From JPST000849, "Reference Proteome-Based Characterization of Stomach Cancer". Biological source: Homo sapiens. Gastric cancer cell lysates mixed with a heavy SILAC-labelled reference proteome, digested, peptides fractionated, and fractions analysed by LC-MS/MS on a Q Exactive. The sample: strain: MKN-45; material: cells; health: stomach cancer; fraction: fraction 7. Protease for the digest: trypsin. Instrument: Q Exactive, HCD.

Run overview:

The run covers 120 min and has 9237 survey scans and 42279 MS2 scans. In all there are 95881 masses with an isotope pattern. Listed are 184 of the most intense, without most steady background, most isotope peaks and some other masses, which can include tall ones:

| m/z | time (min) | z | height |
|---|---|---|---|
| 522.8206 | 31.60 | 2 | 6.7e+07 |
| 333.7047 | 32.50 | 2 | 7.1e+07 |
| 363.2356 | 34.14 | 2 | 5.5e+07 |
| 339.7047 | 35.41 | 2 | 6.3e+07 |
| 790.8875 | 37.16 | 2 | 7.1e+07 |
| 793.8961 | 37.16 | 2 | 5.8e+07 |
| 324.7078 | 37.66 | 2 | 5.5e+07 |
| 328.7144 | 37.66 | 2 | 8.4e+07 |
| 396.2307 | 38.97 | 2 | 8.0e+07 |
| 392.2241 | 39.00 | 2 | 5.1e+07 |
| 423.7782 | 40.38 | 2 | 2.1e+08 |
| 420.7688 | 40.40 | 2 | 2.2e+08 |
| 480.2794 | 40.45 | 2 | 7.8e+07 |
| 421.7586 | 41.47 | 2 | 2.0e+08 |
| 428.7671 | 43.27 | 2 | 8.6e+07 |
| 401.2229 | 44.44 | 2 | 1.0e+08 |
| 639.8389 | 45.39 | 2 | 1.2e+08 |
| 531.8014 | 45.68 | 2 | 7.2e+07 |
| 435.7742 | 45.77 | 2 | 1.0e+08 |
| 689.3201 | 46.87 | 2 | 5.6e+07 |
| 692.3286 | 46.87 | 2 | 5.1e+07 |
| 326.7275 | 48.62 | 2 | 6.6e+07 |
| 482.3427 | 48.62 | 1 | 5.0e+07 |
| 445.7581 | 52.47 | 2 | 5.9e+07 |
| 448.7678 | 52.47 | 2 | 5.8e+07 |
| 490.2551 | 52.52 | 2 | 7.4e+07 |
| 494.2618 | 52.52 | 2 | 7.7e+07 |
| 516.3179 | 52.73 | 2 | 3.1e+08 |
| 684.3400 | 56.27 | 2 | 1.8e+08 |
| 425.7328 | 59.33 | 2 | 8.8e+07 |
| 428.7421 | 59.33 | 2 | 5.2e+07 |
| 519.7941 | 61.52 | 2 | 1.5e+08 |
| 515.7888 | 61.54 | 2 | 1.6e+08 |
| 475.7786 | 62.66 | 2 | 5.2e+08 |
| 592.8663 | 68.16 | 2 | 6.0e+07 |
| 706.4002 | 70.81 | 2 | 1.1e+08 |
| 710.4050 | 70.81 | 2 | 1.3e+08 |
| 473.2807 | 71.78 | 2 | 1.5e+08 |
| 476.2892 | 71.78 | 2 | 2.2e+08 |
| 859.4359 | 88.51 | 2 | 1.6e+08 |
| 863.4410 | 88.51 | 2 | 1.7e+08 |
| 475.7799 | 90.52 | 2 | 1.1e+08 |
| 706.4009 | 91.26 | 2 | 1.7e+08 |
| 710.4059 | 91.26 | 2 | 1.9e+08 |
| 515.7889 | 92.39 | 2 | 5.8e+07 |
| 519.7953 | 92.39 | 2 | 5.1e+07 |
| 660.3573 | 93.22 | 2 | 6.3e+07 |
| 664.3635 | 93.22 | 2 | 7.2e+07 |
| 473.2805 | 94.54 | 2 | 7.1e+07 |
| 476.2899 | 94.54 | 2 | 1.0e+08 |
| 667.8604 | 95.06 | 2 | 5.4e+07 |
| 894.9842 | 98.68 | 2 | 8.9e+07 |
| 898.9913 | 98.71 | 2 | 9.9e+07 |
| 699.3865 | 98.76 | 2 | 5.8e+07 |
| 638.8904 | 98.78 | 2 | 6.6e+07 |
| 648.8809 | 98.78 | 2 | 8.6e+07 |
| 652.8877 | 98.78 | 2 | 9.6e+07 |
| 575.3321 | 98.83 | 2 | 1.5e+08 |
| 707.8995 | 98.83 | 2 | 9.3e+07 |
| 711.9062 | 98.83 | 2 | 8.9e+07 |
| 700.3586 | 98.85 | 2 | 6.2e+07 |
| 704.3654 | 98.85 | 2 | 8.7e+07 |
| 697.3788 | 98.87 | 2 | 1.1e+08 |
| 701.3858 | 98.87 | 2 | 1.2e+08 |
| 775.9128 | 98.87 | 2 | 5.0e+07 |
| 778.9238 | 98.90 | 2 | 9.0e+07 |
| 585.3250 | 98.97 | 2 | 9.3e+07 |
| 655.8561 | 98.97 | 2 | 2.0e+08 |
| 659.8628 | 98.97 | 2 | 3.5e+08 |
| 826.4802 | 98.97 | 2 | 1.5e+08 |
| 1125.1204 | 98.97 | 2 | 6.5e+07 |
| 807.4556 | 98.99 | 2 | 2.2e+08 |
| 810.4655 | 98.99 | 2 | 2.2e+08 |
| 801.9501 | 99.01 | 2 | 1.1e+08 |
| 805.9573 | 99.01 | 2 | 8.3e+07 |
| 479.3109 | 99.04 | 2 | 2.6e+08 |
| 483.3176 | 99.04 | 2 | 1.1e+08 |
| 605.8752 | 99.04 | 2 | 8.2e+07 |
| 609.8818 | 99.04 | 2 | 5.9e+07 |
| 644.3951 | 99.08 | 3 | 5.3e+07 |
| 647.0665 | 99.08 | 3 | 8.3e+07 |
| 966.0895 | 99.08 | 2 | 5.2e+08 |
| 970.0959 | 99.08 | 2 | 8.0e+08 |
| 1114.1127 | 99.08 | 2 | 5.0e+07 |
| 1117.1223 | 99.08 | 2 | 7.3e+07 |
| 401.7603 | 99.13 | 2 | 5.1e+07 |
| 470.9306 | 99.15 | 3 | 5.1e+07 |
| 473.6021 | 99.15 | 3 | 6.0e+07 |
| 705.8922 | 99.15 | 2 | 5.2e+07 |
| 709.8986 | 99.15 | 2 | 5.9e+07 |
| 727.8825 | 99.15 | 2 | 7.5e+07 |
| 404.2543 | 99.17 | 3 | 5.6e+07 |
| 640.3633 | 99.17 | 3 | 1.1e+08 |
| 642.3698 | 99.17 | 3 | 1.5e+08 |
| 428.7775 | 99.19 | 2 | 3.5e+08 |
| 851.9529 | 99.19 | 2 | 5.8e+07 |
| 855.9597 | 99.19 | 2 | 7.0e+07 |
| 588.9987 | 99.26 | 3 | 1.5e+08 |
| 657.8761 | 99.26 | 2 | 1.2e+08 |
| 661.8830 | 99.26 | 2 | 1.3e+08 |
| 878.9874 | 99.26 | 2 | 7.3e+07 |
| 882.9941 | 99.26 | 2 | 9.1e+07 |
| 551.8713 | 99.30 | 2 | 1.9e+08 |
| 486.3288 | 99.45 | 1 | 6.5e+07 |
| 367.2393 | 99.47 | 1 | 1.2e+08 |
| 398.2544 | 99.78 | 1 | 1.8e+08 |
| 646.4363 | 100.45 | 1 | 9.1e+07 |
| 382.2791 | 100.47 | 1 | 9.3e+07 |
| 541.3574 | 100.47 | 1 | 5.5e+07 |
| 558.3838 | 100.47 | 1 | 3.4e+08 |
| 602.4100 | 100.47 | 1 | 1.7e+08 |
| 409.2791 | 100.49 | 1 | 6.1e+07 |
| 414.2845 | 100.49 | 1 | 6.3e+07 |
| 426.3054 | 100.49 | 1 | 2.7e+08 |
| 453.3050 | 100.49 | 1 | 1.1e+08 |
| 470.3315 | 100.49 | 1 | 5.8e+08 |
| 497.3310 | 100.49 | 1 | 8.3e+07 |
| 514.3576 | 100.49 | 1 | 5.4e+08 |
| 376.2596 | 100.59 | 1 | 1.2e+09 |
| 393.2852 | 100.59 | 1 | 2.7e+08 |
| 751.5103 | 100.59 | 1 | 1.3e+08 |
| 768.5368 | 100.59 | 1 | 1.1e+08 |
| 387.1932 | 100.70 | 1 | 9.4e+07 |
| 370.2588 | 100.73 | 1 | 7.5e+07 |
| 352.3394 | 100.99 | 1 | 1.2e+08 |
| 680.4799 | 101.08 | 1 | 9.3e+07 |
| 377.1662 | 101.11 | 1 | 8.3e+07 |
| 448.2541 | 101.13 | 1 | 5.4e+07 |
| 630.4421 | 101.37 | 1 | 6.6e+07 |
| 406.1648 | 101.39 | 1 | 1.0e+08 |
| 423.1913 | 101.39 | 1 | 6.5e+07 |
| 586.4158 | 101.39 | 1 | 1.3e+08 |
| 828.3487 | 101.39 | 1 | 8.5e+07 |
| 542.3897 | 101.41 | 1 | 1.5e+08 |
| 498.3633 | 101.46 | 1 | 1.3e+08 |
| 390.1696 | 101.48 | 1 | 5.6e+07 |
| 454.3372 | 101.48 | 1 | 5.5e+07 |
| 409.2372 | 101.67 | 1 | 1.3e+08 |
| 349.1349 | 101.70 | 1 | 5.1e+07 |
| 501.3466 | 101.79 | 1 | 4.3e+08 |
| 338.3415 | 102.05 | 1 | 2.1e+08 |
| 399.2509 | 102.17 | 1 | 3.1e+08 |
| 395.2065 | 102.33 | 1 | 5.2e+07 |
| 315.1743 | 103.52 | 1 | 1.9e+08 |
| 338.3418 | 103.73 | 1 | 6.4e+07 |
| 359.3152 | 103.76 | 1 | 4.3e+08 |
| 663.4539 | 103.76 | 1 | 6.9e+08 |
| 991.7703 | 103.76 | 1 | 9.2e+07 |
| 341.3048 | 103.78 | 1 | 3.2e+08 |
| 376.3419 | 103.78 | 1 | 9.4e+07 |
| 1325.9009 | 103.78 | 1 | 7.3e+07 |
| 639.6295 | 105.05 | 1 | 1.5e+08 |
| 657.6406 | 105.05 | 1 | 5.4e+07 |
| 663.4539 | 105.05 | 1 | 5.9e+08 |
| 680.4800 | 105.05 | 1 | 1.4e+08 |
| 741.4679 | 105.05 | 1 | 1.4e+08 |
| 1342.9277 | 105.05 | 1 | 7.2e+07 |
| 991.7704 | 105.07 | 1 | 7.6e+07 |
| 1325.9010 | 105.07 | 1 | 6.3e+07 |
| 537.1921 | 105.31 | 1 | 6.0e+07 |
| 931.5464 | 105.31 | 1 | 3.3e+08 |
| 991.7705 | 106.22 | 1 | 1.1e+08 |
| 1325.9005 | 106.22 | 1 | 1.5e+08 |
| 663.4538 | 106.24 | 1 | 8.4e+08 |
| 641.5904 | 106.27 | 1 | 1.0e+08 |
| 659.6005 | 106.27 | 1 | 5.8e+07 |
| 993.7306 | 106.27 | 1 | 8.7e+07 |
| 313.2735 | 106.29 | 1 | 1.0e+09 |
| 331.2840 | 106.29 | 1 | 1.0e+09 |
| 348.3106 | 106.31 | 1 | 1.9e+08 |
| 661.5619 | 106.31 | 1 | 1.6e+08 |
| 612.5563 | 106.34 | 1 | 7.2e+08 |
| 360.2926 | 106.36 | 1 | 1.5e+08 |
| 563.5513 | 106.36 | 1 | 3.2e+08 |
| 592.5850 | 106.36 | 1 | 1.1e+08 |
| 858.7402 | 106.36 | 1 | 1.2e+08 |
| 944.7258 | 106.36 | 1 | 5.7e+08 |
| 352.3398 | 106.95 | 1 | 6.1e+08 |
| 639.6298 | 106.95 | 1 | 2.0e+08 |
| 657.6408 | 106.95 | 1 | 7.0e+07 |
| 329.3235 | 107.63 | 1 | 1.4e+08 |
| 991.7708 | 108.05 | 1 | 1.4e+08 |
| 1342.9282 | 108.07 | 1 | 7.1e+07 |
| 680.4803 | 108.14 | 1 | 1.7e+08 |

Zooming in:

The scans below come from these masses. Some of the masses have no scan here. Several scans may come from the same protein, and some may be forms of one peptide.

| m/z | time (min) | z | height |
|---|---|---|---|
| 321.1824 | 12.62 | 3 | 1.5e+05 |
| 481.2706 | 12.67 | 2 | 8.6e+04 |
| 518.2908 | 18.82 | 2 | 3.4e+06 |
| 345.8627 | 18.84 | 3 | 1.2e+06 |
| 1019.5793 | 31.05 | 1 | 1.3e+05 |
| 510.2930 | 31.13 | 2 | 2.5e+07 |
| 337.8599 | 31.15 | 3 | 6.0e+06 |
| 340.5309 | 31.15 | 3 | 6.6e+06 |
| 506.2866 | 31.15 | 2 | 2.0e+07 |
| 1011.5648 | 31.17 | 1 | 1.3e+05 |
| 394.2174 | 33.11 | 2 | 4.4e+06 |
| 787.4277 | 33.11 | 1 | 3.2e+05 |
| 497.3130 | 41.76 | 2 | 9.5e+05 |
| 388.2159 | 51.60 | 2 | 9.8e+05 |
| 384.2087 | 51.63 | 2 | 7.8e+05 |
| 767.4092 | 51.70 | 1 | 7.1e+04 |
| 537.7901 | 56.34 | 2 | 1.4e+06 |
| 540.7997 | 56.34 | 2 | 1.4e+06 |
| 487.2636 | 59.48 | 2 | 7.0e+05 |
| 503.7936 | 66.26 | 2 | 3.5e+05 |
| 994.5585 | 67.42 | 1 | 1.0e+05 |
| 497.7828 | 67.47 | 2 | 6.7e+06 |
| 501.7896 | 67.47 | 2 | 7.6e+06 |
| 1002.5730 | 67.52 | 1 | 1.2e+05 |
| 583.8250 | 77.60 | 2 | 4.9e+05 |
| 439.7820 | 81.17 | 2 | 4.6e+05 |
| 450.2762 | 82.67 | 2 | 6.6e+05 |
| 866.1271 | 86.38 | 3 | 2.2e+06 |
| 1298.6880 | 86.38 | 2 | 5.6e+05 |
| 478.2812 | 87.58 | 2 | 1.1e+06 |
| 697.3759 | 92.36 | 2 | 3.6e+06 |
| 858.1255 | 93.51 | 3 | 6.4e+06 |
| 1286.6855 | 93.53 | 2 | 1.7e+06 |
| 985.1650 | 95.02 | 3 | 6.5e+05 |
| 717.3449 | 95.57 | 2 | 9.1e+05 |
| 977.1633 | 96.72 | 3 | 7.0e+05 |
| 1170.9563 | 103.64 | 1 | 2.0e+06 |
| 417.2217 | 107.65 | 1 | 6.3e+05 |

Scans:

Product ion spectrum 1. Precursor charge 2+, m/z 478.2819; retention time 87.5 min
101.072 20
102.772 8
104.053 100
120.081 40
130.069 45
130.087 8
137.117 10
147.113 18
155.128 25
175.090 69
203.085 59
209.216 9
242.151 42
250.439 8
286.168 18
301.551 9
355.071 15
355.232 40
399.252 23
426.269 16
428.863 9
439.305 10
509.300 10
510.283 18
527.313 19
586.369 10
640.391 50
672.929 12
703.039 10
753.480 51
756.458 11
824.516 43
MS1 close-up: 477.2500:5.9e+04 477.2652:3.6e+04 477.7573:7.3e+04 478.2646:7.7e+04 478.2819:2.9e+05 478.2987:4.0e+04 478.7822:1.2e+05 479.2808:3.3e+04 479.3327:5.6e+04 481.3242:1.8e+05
Ion assignments:
m/z 155.128: y1 +K(+8)
m/z 286.168: y2 +M
m/z 399.252: y3 +I
m/z 527.313: y4 +Q
m/z 640.391: y5 +L
m/z 753.480: y6 +I
m/z 824.516: y7 +A
m/z 203.085: b2 +MA
m/z 137.117: y1-H2O
m/z 509.300: y4-H2O
m/z 510.283: y4-NH3
m/z 175.090: a2
m/z 242.151: internal-LQ
m/z 355.232: internal-ILQ
m/z 426.269: internal-AILQ
m/z 101.072: imm Q
m/z 104.053: imm M
Candidate sequences: {"MAILQIMK(+8)": 0.99}
Protein: Transcription intermediary factor 1-beta (TRIM28, Q13263)

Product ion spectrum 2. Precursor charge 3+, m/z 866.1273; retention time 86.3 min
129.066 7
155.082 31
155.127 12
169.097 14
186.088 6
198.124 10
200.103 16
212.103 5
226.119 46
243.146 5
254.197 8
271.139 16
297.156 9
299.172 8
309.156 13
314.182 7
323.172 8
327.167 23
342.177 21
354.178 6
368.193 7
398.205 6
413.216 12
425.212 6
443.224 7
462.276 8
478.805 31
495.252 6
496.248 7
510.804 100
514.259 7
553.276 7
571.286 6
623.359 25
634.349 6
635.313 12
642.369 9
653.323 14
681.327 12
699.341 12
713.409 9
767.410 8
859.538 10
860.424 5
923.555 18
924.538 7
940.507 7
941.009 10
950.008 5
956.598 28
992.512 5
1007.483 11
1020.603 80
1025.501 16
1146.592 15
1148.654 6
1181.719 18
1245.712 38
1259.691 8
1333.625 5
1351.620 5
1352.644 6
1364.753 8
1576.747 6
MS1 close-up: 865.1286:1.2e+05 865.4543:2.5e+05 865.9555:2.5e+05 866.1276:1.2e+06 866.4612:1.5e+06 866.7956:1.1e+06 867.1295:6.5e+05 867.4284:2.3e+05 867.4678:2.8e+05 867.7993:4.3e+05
Ion assignments:
m/z 155.127: y1 +K(+8)
m/z 254.197: y2 +V
m/z 642.369: y6
m/z 713.409: y7 +A
m/z 923.555: y9 +PL
m/z 462.276: y9^2+
m/z 1020.603: y10 +P
m/z 510.804: y10^2+
m/z 1148.654: y12 +GA
m/z 1245.712: y13 +P
m/z 623.359: y13^2+
m/z 129.066: b2 +GA
m/z 200.103: b3 +A
m/z 271.139: b4 +A
m/z 342.177: b5 +A
m/z 413.216: b6 +A
m/z 514.259: b7 +T
m/z 571.286: b8 +G
m/z 699.341: b9 +Q
m/z 1025.501: b13
m/z 956.598: y10-CH4SO
m/z 478.805: y10-CH4SO^2+
m/z 1181.719: y13-CH4SO
m/z 940.507: y21-H2O^2+
m/z 941.009: y21-NH3^2+
m/z 496.248: b7-H2O
m/z 553.276: b8-H2O
m/z 681.327: b9-H2O
m/z 1007.483: b13-H2O
m/z 243.146: a4
m/z 314.182: a5
m/z 155.082: internal-PG
m/z 169.097: internal-AP
m/z 186.088: internal-GQ
m/z 198.124: internal-QP-CO
m/z 226.119: internal-QP
m/z 297.156: internal-APAG
m/z 323.172: internal-PGAP
m/z 327.167: internal-PGTA
m/z 495.252: internal-PGTAPA
Candidate sequences: {"GAAAAATGQPGTAPAGTPGAPPLAGM(ox)AIVK(+8)": 0.99}
Protein: Transcription intermediary factor 1-beta (TRIM28, Q13263)

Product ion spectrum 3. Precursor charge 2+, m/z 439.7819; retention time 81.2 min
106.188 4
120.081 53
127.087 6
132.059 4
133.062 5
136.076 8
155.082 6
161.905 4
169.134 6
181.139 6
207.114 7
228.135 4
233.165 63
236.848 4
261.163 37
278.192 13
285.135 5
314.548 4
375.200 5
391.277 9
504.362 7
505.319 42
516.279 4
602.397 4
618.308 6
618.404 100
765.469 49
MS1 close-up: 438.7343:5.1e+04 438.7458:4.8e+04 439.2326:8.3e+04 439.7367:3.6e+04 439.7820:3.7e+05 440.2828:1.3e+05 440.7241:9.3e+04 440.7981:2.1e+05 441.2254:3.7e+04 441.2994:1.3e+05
Ion assignments:
m/z 181.139: y1 +R(+6)
m/z 278.192: y2 +P
m/z 391.277: y3 +L
m/z 505.319: y4 +N
m/z 618.404: y5 +I
m/z 765.469: y6 +F
m/z 261.163: b2 +IF
m/z 233.165: a2
m/z 228.135: internal-IN
m/z 120.081: imm F
Candidate sequences: {"IFINLPR(+6)": 0.99}
Protein: Thioredoxin-like protein 1 (TXNL1, O43396)

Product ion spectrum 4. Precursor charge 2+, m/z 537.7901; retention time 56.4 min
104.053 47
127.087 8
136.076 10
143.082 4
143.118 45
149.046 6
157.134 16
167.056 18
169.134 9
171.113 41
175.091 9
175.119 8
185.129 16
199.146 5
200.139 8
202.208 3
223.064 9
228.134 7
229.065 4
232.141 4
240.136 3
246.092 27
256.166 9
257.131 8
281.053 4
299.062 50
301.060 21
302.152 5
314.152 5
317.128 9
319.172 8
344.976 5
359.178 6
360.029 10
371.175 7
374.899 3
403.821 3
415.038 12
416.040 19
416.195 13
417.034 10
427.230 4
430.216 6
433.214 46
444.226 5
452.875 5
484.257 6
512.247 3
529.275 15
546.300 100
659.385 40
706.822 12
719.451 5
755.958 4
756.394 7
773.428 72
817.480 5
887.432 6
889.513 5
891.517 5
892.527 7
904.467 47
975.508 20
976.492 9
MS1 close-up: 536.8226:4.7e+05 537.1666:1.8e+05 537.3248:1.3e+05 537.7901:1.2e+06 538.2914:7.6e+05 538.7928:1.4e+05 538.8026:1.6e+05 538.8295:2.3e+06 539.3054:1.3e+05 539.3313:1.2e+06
Ion assignments:
m/z 175.119: y1 +R
m/z 232.141: y2 +G
m/z 319.172: y3 +S
m/z 433.214: y4 +N
m/z 546.300: y5 +L
m/z 659.385: y6 +I
m/z 773.428: y7 +N
m/z 904.467: y8 +M
m/z 975.508: y9 +A
m/z 171.113: b2 +VA
m/z 302.152: b3 +M
m/z 416.195: b4 +N
m/z 529.275: b5 +I
m/z 756.394: b7 +LN
m/z 887.432: y8-NH3
m/z 444.226: y8-NH3^2+
m/z 512.247: b5-NH3
m/z 143.118: a2
m/z 200.139: internal-NI-CO
m/z 228.134: internal-NI
m/z 246.092: internal-MN
m/z 317.128: internal-AMN
m/z 104.053: imm M
Candidate sequences: {"VAMNILNSGR": 0.99}
Protein: Complex I assembly factor ACAD9, mitochondrial (ACAD9, Q9H845)

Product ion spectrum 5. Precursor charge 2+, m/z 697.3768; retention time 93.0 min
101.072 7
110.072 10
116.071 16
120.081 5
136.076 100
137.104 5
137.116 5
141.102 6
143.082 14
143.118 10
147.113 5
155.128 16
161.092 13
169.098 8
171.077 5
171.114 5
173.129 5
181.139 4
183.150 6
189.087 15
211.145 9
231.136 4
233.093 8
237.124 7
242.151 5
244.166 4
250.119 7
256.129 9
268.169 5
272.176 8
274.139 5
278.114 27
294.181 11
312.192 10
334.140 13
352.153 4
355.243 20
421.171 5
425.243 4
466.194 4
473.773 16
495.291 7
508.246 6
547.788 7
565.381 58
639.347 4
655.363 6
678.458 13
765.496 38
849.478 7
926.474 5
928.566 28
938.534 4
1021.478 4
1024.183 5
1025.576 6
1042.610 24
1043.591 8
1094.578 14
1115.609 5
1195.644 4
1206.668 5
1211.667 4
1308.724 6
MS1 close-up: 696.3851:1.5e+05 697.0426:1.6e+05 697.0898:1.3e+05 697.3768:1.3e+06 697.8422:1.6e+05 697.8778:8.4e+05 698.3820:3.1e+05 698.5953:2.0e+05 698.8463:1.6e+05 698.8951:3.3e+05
Ion assignments:
m/z 155.128: y1 +K(+8)
m/z 355.243: y3 +TV
m/z 565.381: y5 +PI
m/z 678.458: y6 +L
m/z 765.496: y7 +S
m/z 928.566: y8 +Y
m/z 1042.610: y9 +N
m/z 189.087: b2 +ST
m/z 352.153: b3 +Y
m/z 466.194: b4 +N
m/z 137.116: y1-H2O
m/z 1025.576: y9-NH3
m/z 171.077: b2-H2O
m/z 334.140: b3-H2O
m/z 161.092: a2
m/z 183.150: internal-LP-CO
m/z 211.145: internal-LP
m/z 250.119: internal-YN-CO
m/z 278.114: internal-YN
m/z 294.181: internal-PIT-H2O
m/z 312.192: internal-PIT
m/z 136.076: imm Y
Candidate sequences: {"STYNYSLPITVK(+8)": 0.99}
Protein: General transcription factor 3C polypeptide 5 (GTF3C5, Q9Y5Q8)

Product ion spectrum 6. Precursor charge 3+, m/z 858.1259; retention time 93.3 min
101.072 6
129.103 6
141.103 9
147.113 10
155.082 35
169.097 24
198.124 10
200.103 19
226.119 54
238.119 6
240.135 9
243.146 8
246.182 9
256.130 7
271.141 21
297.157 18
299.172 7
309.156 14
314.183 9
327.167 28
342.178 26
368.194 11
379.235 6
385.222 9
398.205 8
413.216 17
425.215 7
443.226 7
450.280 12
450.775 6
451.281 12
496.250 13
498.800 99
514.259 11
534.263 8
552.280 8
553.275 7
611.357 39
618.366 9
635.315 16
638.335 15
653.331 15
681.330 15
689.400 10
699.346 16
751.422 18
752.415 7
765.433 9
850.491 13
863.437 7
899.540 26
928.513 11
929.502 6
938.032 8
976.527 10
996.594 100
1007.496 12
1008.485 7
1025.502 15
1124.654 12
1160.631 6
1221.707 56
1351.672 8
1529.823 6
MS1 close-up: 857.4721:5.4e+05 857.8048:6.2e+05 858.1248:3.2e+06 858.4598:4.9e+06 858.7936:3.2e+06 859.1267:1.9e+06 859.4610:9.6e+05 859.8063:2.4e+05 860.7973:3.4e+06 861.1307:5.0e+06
Compared with scan 2, the neutral mass is about 24.00 Da lighter. Recurring here: that scan's b3, b4, b5, b6, b7, b9 and b13. Shifted by that mass, divided by the ion's charge: that scan's y6 to 618.366, y7 to 689.400, y9 to 899.540, y10 to 996.594, y10^2+ to 498.800.
Ion assignments:
m/z 147.113: y1 +K
m/z 246.182: y2 +V
m/z 618.366: y6
m/z 689.400: y7 +A
m/z 899.540: y9 +PL
m/z 996.594: y10 +P
m/z 498.800: y10^2+
m/z 1124.654: y12 +GA
m/z 1221.707: y13 +P
m/z 611.357: y13^2+
m/z 200.103: b3 +GAA
m/z 271.141: b4 +A
m/z 342.178: b5 +A
m/z 413.216: b6 +A
m/z 514.259: b7 +T
m/z 699.346: b9 +GQ
m/z 1025.502: b13
m/z 1351.672: b17
m/z 129.103: y1-H2O
m/z 765.433: y17-H2O^2+
m/z 928.513: y21-H2O^2+
m/z 496.250: b7-H2O
m/z 553.275: b8-H2O
m/z 681.330: b9-H2O
m/z 1007.496: b13-H2O
m/z 1008.485: b13-NH3
m/z 101.072: a2
m/z 243.146: a4
m/z 314.183: a5
m/z 385.222: a6
m/z 141.103: internal-AP-CO
m/z 155.082: internal-PG
m/z 169.097: internal-AP
m/z 198.124: internal-QP-CO
m/z 226.119: internal-QP
m/z 238.119: internal-PGT-H2O
m/z 240.135: internal-APA
m/z 256.130: internal-PGT
m/z 297.157: internal-APAG
m/z 327.167: internal-PGTA
m/z 379.235: internal-APPL
Candidate sequences: {"GAAAAATGQPGTAPAGTPGAPPLAGMAIVK": 0.99}
Protein: Transcription intermediary factor 1-beta (TRIM28, Q13263)

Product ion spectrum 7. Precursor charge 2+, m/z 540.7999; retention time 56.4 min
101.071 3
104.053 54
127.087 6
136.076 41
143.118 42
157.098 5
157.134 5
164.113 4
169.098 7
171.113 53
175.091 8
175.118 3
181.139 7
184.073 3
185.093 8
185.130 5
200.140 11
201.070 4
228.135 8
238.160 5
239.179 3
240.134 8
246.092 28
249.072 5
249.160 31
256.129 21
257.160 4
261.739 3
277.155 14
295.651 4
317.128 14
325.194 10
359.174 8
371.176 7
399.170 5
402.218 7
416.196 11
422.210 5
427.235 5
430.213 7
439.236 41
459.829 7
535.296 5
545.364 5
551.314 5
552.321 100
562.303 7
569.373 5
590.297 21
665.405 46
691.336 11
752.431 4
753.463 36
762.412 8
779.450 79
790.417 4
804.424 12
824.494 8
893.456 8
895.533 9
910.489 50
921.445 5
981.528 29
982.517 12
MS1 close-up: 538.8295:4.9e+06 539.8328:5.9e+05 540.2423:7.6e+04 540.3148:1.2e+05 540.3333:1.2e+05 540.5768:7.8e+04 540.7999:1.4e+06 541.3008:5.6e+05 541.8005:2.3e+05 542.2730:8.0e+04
Relative to scan 4, this peptide measures about 6.02 Da heavier. Recurring here: scan 4's b2 and b4. Moved by the same mass: that scan's y1 to 181.139, y2 to 238.160, y3 to 325.194, y4 to 439.236, y5 to 552.321.
Ion assignments:
m/z 181.139: y1 +R(+6)
m/z 238.160: y2 +G
m/z 325.194: y3 +S
m/z 439.236: y4 +N
m/z 552.321: y5 +L
m/z 665.405: y6 +I
m/z 779.450: y7 +N
m/z 910.489: y8 +M
m/z 981.528: y9 +A
m/z 171.113: b2 +VA
m/z 416.196: b4 +MN
m/z 164.113: y1-NH3
m/z 422.210: y4-NH3
m/z 535.296: y5-NH3
m/z 893.456: y8-NH3
m/z 399.170: b4-NH3
m/z 143.118: a2
m/z 200.140: internal-NI-CO
m/z 228.135: internal-NI
m/z 246.092: internal-MN
m/z 317.128: internal-AMN
m/z 359.174: internal-MNI
m/z 430.213: internal-AMNI
m/z 104.053: imm M
Candidate sequences: {"VAMNILNSGR(+6)": 0.99}
Protein: Complex I assembly factor ACAD9, mitochondrial (ACAD9, Q9H845)

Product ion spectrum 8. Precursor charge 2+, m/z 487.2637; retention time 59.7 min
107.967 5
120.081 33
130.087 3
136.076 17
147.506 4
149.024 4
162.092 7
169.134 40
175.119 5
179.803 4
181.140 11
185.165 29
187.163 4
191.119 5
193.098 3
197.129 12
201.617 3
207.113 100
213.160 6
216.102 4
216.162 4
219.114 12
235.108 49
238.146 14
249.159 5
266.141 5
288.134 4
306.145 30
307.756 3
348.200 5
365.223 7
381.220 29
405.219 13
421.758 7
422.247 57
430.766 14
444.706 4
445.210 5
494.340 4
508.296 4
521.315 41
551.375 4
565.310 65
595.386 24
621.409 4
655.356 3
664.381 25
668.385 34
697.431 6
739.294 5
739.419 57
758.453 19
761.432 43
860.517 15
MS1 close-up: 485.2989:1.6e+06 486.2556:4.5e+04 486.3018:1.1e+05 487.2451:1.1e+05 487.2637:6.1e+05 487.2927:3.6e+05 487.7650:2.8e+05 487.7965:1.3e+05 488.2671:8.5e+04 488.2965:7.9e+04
Ion assignments:
m/z 181.140: y1 +R(+6)
m/z 365.223: y3 +PS
m/z 422.247: y4 +G
m/z 521.315: y5 +V
m/z 668.385: y6 +F
m/z 739.419: y7 +A
m/z 235.108: b2 +SF
m/z 306.145: b3 +A
m/z 348.200: y3-NH3
m/z 405.219: y4-NH3
m/z 288.134: b3-H2O
m/z 207.113: a2
m/z 191.119: internal-FA-CO
m/z 219.114: internal-FA
m/z 120.081: imm F
Candidate sequences: {"SFAFVGPSR(+6)": 0.99}
Protein: NADH dehydrogenase [ubiquinone] 1 alpha subcomplex subunit 9, mitochondrial (NDUFA9, Q16795)

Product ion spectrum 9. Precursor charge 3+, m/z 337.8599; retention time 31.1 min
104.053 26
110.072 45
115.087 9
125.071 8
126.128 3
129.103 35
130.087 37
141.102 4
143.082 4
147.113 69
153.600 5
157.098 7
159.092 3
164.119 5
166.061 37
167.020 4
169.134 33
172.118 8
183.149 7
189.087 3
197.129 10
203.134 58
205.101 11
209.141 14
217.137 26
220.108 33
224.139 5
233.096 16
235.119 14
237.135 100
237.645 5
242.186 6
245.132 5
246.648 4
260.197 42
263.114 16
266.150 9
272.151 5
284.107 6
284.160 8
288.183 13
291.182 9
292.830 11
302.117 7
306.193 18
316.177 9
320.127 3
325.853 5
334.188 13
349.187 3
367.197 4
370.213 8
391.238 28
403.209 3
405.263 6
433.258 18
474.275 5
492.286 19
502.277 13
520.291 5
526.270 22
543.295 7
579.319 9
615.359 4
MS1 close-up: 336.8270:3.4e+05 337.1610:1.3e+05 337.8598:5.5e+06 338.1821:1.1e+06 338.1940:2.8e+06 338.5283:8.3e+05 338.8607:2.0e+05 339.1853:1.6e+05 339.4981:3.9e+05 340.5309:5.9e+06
Ion assignments:
m/z 147.113: y1 +K
m/z 260.197: y2 +I
m/z 391.238: y3 +M
m/z 492.286: y4 +T
m/z 246.648: y4^2+
m/z 579.319: y5 +S
m/z 237.135: b2 +VH
m/z 334.188: b3 +P
m/z 433.258: b4 +V
m/z 520.291: b5 +S
m/z 129.103: y1-H2O
m/z 130.087: y1-NH3
m/z 242.186: y2-H2O
m/z 474.275: y4-H2O
m/z 316.177: b3-H2O
m/z 502.277: b5-H2O
m/z 209.141: a2
m/z 306.193: a3
m/z 405.263: a4
m/z 169.134: internal-PV-CO
m/z 189.087: internal-ST
m/z 197.129: internal-PV
m/z 205.101: internal-TM-CO
m/z 217.137: internal-MI-CO
m/z 233.096: internal-TM
m/z 235.119: internal-HP
m/z 245.132: internal-MI
m/z 266.150: internal-PVS-H2O
m/z 284.160: internal-PVS
m/z 302.117: internal-STM-H2O
m/z 320.127: internal-STM
m/z 104.053: imm M
m/z 110.072: imm H
Candidate sequences: {"VHPVSTMIK": 0.99}
Protein: L-lactate dehydrogenase A chain (LDHA, P00338)

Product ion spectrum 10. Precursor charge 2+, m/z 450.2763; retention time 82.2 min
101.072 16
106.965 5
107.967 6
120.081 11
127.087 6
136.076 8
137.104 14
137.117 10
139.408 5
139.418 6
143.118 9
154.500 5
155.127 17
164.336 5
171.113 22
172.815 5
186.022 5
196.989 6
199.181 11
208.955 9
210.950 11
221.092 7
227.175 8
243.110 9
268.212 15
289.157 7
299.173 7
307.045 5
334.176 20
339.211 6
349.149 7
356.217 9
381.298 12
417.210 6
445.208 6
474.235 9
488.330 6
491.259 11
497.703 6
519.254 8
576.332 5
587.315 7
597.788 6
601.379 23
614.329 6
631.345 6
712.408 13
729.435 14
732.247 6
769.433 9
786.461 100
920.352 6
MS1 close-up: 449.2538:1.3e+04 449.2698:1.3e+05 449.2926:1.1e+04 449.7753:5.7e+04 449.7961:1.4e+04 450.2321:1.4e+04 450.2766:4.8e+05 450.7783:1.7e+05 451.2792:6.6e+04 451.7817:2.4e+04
Ion assignments:
m/z 155.127: y1 +K(+8)
m/z 268.212: y2 +I
m/z 381.298: y3 +L
m/z 601.379: y5 +GY
m/z 729.435: y6 +Q
m/z 786.461: y7 +G
m/z 171.113: b2 +IG
m/z 299.173: b3 +Q
m/z 519.254: b5 +GY
m/z 137.117: y1-H2O
m/z 712.408: y6-NH3
m/z 769.433: y7-NH3
m/z 614.329: b6-H2O
m/z 143.118: a2
m/z 491.259: a5
m/z 199.181: internal-LI-CO
m/z 221.092: internal-GY
m/z 227.175: internal-LI
m/z 243.110: internal-GQG
m/z 334.176: internal-GYL
m/z 349.149: internal-QGY
m/z 101.072: imm Q
m/z 136.076: imm Y
Candidate sequences: {"IGQGYLIK(+8)": 0.99}
Protein: Large ribosomal subunit protein uL3 (RPL3, P39023)

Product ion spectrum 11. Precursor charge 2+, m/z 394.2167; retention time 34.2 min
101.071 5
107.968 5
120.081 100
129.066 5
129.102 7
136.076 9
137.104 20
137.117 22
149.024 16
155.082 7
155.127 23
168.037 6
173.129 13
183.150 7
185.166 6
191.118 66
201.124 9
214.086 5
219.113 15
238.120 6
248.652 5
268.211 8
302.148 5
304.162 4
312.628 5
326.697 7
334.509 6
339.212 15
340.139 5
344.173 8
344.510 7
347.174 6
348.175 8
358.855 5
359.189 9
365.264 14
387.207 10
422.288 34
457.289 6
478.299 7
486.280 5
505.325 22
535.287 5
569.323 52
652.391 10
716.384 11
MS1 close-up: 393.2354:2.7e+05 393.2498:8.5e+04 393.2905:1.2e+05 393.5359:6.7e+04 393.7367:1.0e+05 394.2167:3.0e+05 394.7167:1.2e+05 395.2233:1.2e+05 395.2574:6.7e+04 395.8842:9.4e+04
Ion assignments:
m/z 155.127: y1 +K(+8)
m/z 268.211: y2 +L
m/z 365.264: y3 +P
m/z 422.288: y4 +G
m/z 569.323: y5 +M(ox)
m/z 716.384: y6 +F
m/z 219.113: b2 +AF
m/z 137.117: y1-H2O
m/z 505.325: y5-CH4SO
m/z 652.391: y6-CH4SO
m/z 302.148: b3-CH4SO
m/z 191.118: a2
m/z 155.082: internal-GP
m/z 120.081: imm F
Candidate sequences: {"AFM(ox)GPLK(+8)": 0.99}
Protein: Large ribosomal subunit protein uL3 (RPL3, P39023)

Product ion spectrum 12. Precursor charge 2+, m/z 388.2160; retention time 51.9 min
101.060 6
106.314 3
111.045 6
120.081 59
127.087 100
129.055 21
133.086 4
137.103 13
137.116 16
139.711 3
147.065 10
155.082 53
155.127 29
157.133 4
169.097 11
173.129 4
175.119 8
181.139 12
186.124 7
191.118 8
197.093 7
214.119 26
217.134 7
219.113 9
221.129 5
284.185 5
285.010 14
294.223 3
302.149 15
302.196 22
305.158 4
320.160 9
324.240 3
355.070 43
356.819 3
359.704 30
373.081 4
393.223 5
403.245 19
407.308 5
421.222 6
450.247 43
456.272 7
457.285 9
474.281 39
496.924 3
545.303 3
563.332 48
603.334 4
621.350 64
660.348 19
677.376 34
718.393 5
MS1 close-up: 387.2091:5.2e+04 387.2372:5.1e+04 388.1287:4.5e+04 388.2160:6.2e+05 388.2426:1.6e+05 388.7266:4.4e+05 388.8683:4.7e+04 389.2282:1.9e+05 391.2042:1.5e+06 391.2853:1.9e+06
Ion assignments:
m/z 155.127: y1 +K(+8)
m/z 302.196: y2 +F
m/z 403.245: y3 +T
m/z 474.281: y4 +A
m/z 621.350: y5 +F
m/z 359.704: y6^2+ +P
m/z 155.082: b2 +GP
m/z 302.149: b3 +F
m/z 137.116: y1-H2O
m/z 284.185: y2-H2O
m/z 456.272: y4-H2O
m/z 603.334: y5-H2O
m/z 127.087: a2
m/z 191.118: internal-FA-CO
m/z 219.113: internal-FA
m/z 320.160: internal-FAT
m/z 120.081: imm F
Candidate sequences: {"GPFATFK(+8)": 0.99}
Protein: WD repeat-containing protein 82 (WDR82, Q6UXN9)

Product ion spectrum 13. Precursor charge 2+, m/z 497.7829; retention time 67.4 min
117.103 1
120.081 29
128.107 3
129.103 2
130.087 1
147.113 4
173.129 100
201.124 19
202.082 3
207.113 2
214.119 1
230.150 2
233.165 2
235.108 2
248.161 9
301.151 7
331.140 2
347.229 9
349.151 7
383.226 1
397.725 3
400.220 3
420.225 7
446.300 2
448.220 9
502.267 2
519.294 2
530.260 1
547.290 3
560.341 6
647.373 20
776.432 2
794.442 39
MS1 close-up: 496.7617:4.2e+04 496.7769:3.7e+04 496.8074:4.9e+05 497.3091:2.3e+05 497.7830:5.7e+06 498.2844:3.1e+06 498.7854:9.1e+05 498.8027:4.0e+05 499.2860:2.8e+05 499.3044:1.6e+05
Ion assignments:
m/z 147.113: y1 +K
m/z 248.161: y2 +T
m/z 347.229: y3 +V
m/z 446.300: y4 +V
m/z 560.341: y5 +N
m/z 647.373: y6 +S
m/z 794.442: y7 +F
m/z 397.725: y7^2+
m/z 201.124: b2 +SL
m/z 129.103: y1-H2O
m/z 130.087: y1-NH3
m/z 230.150: y2-H2O
m/z 776.432: y7-H2O
m/z 173.129: a2
m/z 202.082: internal-SN
m/z 207.113: internal-FS-CO
m/z 214.119: internal-NV
m/z 235.108: internal-FS
m/z 301.151: internal-SNV
m/z 331.140: internal-FSN-H2O
m/z 349.151: internal-FSN
m/z 400.220: internal-SNVV
m/z 448.220: internal-FSNV
m/z 120.081: imm F
Candidate sequences: {"SLFSNVVTK": 0.99}
Protein: Bifunctional purine biosynthesis protein ATIC (ATIC, P31939)

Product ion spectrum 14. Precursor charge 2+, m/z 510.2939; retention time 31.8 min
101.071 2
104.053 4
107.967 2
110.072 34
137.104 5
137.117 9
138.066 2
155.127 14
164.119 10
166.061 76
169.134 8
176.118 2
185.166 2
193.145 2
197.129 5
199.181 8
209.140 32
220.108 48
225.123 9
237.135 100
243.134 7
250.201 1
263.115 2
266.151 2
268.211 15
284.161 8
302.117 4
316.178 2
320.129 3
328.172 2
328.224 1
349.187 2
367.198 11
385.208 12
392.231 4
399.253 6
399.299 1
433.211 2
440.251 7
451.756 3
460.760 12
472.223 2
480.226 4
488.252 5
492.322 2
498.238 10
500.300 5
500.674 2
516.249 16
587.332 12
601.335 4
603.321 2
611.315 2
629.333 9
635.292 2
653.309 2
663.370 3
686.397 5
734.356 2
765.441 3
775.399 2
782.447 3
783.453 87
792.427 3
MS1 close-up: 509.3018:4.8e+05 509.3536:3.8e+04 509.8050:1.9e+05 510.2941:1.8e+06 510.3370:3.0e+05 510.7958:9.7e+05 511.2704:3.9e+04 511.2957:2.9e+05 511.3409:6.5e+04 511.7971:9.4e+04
Compared with scan 9, this peptide measures about 8.02 Da heavier. The peaks in common include scan 9's b2. Shifted by that mass: scan 9's y1 to 155.127, y2 to 268.211, y3 to 399.253, y4 to 500.300, y5 to 587.332.
Ion assignments:
m/z 155.127: y1 +K(+8)
m/z 268.211: y2 +I
m/z 399.253: y3 +M
m/z 500.300: y4 +T
m/z 587.332: y5 +S
m/z 686.397: y6 +V
m/z 783.453: y7 +P
m/z 392.231: y7^2+
m/z 460.760: y8^2+ +H
m/z 237.135: b2 +VH
m/z 137.117: y1-H2O
m/z 250.201: y2-H2O
m/z 765.441: y7-H2O
m/z 451.756: y8-H2O^2+
m/z 316.178: b3-H2O
m/z 603.321: b6-H2O
m/z 209.140: a2
m/z 169.134: internal-PV-CO
m/z 197.129: internal-PV
m/z 266.151: internal-PVS-H2O
m/z 284.161: internal-PVS
m/z 302.117: internal-STM-H2O
m/z 320.129: internal-STM
m/z 385.208: internal-PVST
m/z 433.211: internal-STMI
m/z 516.249: internal-PVSTM
m/z 629.333: internal-PVSTMI
m/z 104.053: imm M
m/z 110.072: imm H
Candidate sequences: {"VHPVSTMIK(+8)": 0.99}
Protein: L-lactate dehydrogenase A chain (LDHA, P00338)

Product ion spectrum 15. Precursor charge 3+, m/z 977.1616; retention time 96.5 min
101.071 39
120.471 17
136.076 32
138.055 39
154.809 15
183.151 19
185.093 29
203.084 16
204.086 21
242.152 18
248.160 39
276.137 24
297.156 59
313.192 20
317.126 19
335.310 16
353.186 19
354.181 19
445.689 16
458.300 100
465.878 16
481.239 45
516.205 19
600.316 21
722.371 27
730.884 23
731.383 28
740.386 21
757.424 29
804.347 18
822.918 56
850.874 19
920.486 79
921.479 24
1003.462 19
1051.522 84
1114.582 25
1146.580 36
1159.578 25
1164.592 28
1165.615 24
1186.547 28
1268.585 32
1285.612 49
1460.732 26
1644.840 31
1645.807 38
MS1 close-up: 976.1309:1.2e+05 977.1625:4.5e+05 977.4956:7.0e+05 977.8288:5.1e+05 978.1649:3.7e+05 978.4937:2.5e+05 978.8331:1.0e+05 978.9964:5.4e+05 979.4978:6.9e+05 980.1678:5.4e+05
Ion assignments:
m/z 248.160: y2 +TK
m/z 458.300: y4 +PI
m/z 757.424: y7 +NGQ
m/z 920.486: y8 +Y
m/z 1051.522: y9 +M
m/z 1164.592: y10 +I
m/z 1460.732: y13 +PAQ
m/z 730.884: y13^2+
m/z 1644.840: y15 +PS
m/z 822.918: y15^2+
m/z 317.126: b3 +MGQ
m/z 600.316: b6 +LGL
m/z 1186.547: b12
m/z 1285.612: b13 +V
m/z 313.192: y6-H2O^2+
m/z 740.386: y7-NH3
m/z 1146.580: y10-H2O
m/z 722.371: y13-NH3^2+
m/z 1268.585: b13-NH3
m/z 185.093: internal-PS
m/z 297.156: internal-PAQ
m/z 481.239: internal-PSPAQ
m/z 101.071: imm Q
m/z 136.076: imm Y
m/z 731.383: y13^2+ isotope
Candidate sequences: {"MGQLGLGNQTDAVPSPAQIMYNGQPITK": 0.90}
Protein: Protein RCC2 (RCC2, Q9P258)

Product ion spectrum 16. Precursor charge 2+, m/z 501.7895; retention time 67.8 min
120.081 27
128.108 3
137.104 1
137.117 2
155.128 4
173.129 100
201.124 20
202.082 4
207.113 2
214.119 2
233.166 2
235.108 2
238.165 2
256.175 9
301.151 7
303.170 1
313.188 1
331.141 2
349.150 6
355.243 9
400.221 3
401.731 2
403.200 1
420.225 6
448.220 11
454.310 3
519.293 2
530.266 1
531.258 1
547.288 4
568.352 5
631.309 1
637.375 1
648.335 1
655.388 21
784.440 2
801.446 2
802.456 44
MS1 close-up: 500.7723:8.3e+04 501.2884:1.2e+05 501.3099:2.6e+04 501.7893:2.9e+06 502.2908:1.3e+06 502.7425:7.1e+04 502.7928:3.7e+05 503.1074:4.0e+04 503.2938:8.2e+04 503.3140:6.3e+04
Compared with scan 13, the neutral mass is about 8.01 Da heavier. The peaks in common include scan 13's b2. Shifted by that mass: that scan's y1 to 155.128, y2 to 256.175, y3 to 355.243, y4 to 454.310, y5 to 568.352.
Ion assignments:
m/z 155.128: y1 +K(+8)
m/z 256.175: y2 +T
m/z 355.243: y3 +V
m/z 454.310: y4 +V
m/z 568.352: y5 +N
m/z 655.388: y6 +S
m/z 802.456: y7 +F
m/z 401.731: y7^2+
m/z 201.124: b2 +SL
m/z 648.335: b6
m/z 137.117: y1-H2O
m/z 238.165: y2-H2O
m/z 637.375: y6-H2O
m/z 784.440: y7-H2O
m/z 531.258: b5-H2O
m/z 631.309: b6-NH3
m/z 173.129: a2
m/z 202.082: internal-SN
m/z 207.113: internal-FS-CO
m/z 214.119: internal-NV
m/z 235.108: internal-FS
m/z 301.151: internal-SNV
m/z 313.188: internal-NVV
m/z 331.141: internal-FSN-H2O
m/z 349.150: internal-FSN
m/z 400.221: internal-SNVV
m/z 448.220: internal-FSNV
m/z 120.081: imm F
Candidate sequences: {"SLFSNVVTK(+8)": 0.99}
Protein: Bifunctional purine biosynthesis protein ATIC (ATIC, P31939)

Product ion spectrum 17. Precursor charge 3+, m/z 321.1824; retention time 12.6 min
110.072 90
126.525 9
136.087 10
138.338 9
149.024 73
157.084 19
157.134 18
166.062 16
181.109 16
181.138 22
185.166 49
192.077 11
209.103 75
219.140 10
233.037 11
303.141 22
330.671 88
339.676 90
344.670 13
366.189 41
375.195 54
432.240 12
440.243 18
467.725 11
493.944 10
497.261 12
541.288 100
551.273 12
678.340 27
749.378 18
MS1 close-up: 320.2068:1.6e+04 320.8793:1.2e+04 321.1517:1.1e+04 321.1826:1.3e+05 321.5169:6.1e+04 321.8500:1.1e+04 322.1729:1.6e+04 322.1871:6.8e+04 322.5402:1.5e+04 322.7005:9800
Ion assignments:
m/z 181.138: y1 +R(+6)
m/z 440.243: y3 +QM
m/z 541.288: y4 +T
m/z 678.340: y5 +H
m/z 339.676: y5^2+
m/z 749.378: y6 +A
m/z 375.195: y6^2+
m/z 330.671: y5-H2O^2+
m/z 366.189: y6-H2O^2+
m/z 185.166: a2
m/z 181.109: internal-AH-CO
m/z 209.103: internal-AH
m/z 110.072: imm H
Candidate sequences: {"VIAHTQMR(+6)": 0.99}
Protein: Large ribosomal subunit protein uL3 (RPL3, P39023)

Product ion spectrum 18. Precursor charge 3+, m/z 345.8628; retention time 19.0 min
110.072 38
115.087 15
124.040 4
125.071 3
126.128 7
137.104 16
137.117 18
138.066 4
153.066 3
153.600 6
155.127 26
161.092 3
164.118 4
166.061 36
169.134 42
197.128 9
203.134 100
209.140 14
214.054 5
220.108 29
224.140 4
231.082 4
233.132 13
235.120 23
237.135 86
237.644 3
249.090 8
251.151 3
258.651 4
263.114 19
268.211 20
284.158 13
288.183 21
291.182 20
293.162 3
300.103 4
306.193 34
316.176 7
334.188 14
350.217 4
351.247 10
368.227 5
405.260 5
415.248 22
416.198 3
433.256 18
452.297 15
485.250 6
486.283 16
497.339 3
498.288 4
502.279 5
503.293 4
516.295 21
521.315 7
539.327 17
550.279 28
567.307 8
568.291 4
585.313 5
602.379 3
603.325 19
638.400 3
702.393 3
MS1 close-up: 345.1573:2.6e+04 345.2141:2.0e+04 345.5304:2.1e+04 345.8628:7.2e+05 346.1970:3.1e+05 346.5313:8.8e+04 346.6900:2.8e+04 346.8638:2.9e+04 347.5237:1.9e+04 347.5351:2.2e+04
Compared with scan 14, this peptide measures about 15.99 Da heavier. Recurring here: scan 14's b2, y1 and y2. Moved by the same mass: scan 14's y3 to 415.248, y4 to 516.295, y5 to 603.325, y6 to 702.393.
Ion assignments:
m/z 155.127: y1 +K(+8)
m/z 268.211: y2 +I
m/z 415.248: y3 +M(ox)
m/z 516.295: y4 +T
m/z 258.651: y4^2+
m/z 603.325: y5 +S
m/z 702.393: y6 +V
m/z 237.135: b2 +VH
m/z 334.188: b3 +P
m/z 433.256: b4 +V
m/z 137.117: y1-H2O
m/z 351.247: y3-CH4SO
m/z 452.297: y4-CH4SO
m/z 498.288: y4-H2O
m/z 539.327: y5-CH4SO
m/z 585.313: y5-H2O
m/z 293.162: y5-H2O^2+
m/z 638.400: y6-CH4SO
m/z 316.176: b3-H2O
m/z 502.279: b5-H2O
m/z 209.140: a2
m/z 306.193: a3
m/z 405.260: a4
m/z 110.072: imm H
Candidate sequences: {"VHPVSTM(ox)IK(+8)": 0.99}
Protein: L-lactate dehydrogenase A chain (LDHA, P00338)

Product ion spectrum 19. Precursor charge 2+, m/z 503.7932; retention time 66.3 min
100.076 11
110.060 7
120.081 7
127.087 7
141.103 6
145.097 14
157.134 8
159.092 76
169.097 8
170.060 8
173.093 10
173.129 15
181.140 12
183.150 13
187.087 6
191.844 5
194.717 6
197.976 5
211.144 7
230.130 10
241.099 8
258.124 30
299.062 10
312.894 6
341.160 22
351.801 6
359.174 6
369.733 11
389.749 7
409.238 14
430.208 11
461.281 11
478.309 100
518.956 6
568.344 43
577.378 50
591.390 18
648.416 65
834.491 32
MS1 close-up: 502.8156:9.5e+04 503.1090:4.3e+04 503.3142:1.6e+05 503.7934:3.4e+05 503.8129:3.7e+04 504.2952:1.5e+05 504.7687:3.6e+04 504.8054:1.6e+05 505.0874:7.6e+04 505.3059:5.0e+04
Ion assignments:
m/z 181.140: y1 +R(+6)
m/z 478.309: y4 +PTV
m/z 577.378: y5 +V
m/z 648.416: y6 +A
m/z 834.491: y7 +W
m/z 173.093: b2 +AT
m/z 359.174: b3 +W
m/z 430.208: b4 +A
m/z 461.281: y4-NH3
m/z 409.238: y7-NH3^2+
m/z 341.160: b3-H2O
m/z 145.097: a2
m/z 230.130: internal-WA-CO
m/z 258.124: internal-WA
m/z 159.092: imm W
Candidate sequences: {"ATWAVPTVR(+6)": 0.99}
Protein: Integrator complex assembly factor BRAT1 (BRAT1, Q6PJG6)

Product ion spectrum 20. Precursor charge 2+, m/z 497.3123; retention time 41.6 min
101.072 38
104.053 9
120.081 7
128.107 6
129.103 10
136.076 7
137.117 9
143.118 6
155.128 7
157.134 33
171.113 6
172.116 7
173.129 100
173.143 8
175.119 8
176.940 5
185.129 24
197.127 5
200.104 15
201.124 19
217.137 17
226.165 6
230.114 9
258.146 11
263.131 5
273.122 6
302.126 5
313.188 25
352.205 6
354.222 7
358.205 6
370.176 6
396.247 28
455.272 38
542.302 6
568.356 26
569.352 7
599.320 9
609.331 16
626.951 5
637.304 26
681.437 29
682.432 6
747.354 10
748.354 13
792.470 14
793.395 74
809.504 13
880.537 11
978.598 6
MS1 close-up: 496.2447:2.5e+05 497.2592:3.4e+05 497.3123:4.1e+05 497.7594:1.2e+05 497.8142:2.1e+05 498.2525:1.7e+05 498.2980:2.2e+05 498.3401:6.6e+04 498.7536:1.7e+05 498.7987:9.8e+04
Ion assignments:
m/z 155.128: y1 +K(+8)
m/z 226.165: y2 +A
m/z 354.222: y3 +Q
m/z 455.272: y4 +T
m/z 568.356: y5 +I
m/z 681.437: y6 +L
m/z 809.504: y7 +Q
m/z 880.537: y8 +A
m/z 185.129: b2 +LA
m/z 313.188: b3 +Q
m/z 137.117: y1-H2O
m/z 792.470: y7-NH3
m/z 396.247: y7-H2O^2+
m/z 157.134: a2
m/z 101.072: imm Q
Candidate sequences: {"LAQLITQAK(+8)": 0.99}
Protein: Sphingomyelin phosphodiesterase 4 (SMPD4, Q9NXE4)

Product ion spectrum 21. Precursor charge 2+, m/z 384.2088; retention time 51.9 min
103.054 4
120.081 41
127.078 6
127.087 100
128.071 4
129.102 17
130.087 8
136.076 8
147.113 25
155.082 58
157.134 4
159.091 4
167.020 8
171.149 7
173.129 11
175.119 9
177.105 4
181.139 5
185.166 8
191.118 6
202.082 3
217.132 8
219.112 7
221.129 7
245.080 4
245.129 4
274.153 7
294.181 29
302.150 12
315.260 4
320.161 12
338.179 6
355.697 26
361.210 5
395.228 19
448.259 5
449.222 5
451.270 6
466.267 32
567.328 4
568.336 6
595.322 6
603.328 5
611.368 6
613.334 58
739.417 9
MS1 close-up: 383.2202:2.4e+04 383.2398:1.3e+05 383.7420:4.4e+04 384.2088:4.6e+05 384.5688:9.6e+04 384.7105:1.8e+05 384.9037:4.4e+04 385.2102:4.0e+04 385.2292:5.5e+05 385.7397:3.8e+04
Against scan 12, this peptide measures about 8.01 Da lighter. The peaks in common include that scan's b2 and b3. Shifted by that mass: scan 12's y1 to 147.113, y2 to 294.181, y3 to 395.228, y4 to 466.267, y5 to 613.334.
Ion assignments:
m/z 147.113: y1 +K
m/z 294.181: y2 +F
m/z 395.228: y3 +T
m/z 466.267: y4 +A
m/z 613.334: y5 +F
m/z 355.697: y6^2+ +P
m/z 155.082: b2 +GP
m/z 302.150: b3 +F
m/z 129.102: y1-H2O
m/z 130.087: y1-NH3
m/z 448.259: y4-H2O
m/z 595.322: y5-H2O
m/z 127.087: a2
m/z 274.153: a3
m/z 191.118: internal-FA-CO
m/z 217.132: internal-PF-CO
m/z 219.112: internal-FA
m/z 245.129: internal-PF
m/z 320.161: internal-FAT
m/z 120.081: imm F
Candidate sequences: {"GPFATFK": 0.99}
Protein: WD repeat-containing protein 82 (WDR82, Q6UXN9)

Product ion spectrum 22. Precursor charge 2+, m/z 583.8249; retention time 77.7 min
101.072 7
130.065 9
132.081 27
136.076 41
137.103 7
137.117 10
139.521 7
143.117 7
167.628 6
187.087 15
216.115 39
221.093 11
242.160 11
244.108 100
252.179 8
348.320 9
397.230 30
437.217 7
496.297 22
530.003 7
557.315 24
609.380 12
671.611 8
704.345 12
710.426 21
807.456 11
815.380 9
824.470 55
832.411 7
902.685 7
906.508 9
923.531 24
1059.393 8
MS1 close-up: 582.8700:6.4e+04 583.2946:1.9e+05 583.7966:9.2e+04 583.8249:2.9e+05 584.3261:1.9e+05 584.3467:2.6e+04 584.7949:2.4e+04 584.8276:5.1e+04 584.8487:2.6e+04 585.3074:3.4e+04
Ion assignments:
m/z 397.230: y4
m/z 496.297: y5 +V
m/z 609.380: y6 +L
m/z 710.426: y7 +T
m/z 824.470: y8 +N
m/z 923.531: y9 +V
m/z 244.108: b2 +GW
m/z 137.117: y1-H2O
m/z 807.456: y8-NH3
m/z 906.508: y9-NH3
m/z 216.115: a2
m/z 101.072: imm Q
Candidate sequences: {"GWVNTLVGGQK(+8)": 0.99}
Protein: Insulin-degrading enzyme (IDE, P14735)

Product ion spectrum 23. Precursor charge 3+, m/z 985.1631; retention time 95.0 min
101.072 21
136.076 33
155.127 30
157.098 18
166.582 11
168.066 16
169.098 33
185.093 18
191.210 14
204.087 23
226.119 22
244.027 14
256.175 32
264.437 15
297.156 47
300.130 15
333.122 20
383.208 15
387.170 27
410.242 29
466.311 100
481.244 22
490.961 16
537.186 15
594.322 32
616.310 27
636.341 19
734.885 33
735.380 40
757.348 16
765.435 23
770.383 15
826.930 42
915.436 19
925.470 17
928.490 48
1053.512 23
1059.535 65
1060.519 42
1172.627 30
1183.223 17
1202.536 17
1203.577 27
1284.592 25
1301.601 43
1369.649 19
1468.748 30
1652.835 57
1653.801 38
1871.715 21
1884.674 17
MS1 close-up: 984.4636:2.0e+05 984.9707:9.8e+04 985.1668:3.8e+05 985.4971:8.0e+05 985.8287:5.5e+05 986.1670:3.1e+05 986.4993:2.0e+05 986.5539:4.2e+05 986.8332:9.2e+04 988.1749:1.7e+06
Ion assignments:
m/z 155.127: y1 +K(+8)
m/z 256.175: y2 +T
m/z 466.311: y4 +PI
m/z 765.435: y7 +NGQ
m/z 928.490: y8 +Y
m/z 1059.535: y9 +M
m/z 1172.627: y10 +I
m/z 1468.748: y13 +PAQ
m/z 734.885: y13^2+
m/z 1652.835: y15 +PS
m/z 826.930: y15^2+
m/z 333.122: b3 +M(ox)GQ
m/z 616.310: b6 +LGL
m/z 915.436: b9 +GNQ
m/z 1202.536: b12 +TDA
m/z 1301.601: b13 +V
m/z 1653.801: b17
m/z 1284.592: b13-NH3
m/z 157.098: internal-PS-CO
m/z 169.098: internal-PA
m/z 185.093: internal-PS
m/z 226.119: internal-QP
m/z 297.156: internal-PAQ
m/z 300.130: internal-GNQ
m/z 410.242: internal-PAQI
m/z 594.322: internal-PSPAQI
m/z 101.072: imm Q
m/z 136.076: imm Y
m/z 735.380: y13^2+ isotope
Candidate sequences: {"M(ox)GQLGLGNQTDAVPSPAQIMYNGQPITK(+8)": 0.99}
Protein: Protein RCC2 (RCC2, Q9P258)

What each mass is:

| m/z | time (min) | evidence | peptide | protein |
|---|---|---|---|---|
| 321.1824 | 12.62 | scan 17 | VIAHTQMR(+6) | RPL3 |
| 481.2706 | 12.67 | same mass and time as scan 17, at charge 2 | VIAHTQMR(+6) | RPL3 |
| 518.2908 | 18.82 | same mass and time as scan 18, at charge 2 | VHPVSTM(ox)IK(+8) | LDHA |
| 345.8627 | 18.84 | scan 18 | VHPVSTM(ox)IK(+8) | LDHA |
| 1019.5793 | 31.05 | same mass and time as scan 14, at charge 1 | VHPVSTMIK(+8) | LDHA |
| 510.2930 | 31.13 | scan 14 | VHPVSTMIK(+8) | LDHA |
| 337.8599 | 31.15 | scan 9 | VHPVSTMIK | LDHA |
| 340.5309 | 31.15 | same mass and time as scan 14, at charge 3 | VHPVSTMIK(+8) | LDHA |
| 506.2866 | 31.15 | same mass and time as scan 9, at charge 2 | VHPVSTMIK | LDHA |
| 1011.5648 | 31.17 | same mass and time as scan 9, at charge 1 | VHPVSTMIK | LDHA |
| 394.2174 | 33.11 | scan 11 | AFM(ox)GPLK(+8) | RPL3 |
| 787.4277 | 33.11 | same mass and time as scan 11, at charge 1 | AFM(ox)GPLK(+8) | RPL3 |
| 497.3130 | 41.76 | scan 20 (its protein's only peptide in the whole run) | LAQLITQAK(+8) | SMPD4 (rests on one peptide) |
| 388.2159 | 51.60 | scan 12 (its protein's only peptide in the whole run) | GPFATFK(+8) | WDR82 (rests on one peptide) |
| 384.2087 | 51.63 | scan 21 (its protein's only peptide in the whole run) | GPFATFK | WDR82 (rests on one peptide) |
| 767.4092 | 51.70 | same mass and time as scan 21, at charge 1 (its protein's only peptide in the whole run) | GPFATFK | WDR82 (rests on one peptide) |
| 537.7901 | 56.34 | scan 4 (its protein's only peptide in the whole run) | VAMNILNSGR | ACAD9 (rests on one peptide) |
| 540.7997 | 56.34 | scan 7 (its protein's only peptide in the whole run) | VAMNILNSGR(+6) | ACAD9 (rests on one peptide) |
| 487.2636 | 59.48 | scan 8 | SFAFVGPSR(+6) | NDUFA9 |
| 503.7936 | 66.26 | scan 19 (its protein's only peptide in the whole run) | ATWAVPTVR(+6) | BRAT1 (rests on one peptide) |
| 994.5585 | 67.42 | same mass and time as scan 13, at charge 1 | SLFSNVVTK | ATIC |
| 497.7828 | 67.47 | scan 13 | SLFSNVVTK | ATIC |
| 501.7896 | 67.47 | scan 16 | SLFSNVVTK(+8) | ATIC |
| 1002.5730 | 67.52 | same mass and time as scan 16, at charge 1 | SLFSNVVTK(+8) | ATIC |
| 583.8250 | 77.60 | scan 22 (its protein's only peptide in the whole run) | GWVNTLVGGQK(+8) | IDE (rests on one peptide) |
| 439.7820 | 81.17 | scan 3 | IFINLPR(+6) | TXNL1 |
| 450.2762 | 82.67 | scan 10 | IGQGYLIK(+8) | RPL3 |
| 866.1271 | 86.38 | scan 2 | GAAAAATGQPGTAPAGTPGAPPLAGM(ox)AIVK(+8) | TRIM28 |
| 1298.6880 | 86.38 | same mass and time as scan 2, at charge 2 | GAAAAATGQPGTAPAGTPGAPPLAGM(ox)AIVK(+8) | TRIM28 |
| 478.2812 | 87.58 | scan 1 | MAILQIMK(+8) | TRIM28 |
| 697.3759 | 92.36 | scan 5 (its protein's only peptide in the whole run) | STYNYSLPITVK(+8) | GTF3C5 (rests on one peptide) |
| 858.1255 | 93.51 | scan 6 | GAAAAATGQPGTAPAGTPGAPPLAGMAIVK | TRIM28 |
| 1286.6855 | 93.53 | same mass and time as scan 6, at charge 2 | GAAAAATGQPGTAPAGTPGAPPLAGMAIVK | TRIM28 |
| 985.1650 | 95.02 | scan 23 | M(ox)GQLGLGNQTDAVPSPAQIMYNGQPITK(+8) | RCC2 |
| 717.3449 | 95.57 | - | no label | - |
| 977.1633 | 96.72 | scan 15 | MGQLGLGNQTDAVPSPAQIMYNGQPITK | RCC2 |
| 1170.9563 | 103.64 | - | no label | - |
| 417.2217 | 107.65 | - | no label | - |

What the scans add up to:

- Scans 1, 2 and 6: 2 peptides of Transcription intermediary factor 1-beta (TRIM28, Q13263). These scans cover residues 297-304 and 525-554 of its 835 residues.
- Scans 10, 11 and 17: 3 peptides of Large ribosomal subunit protein uL3 (RPL3, P39023). These scans cover residues 162-169, 287-294 and 387-393 of its 403 residues.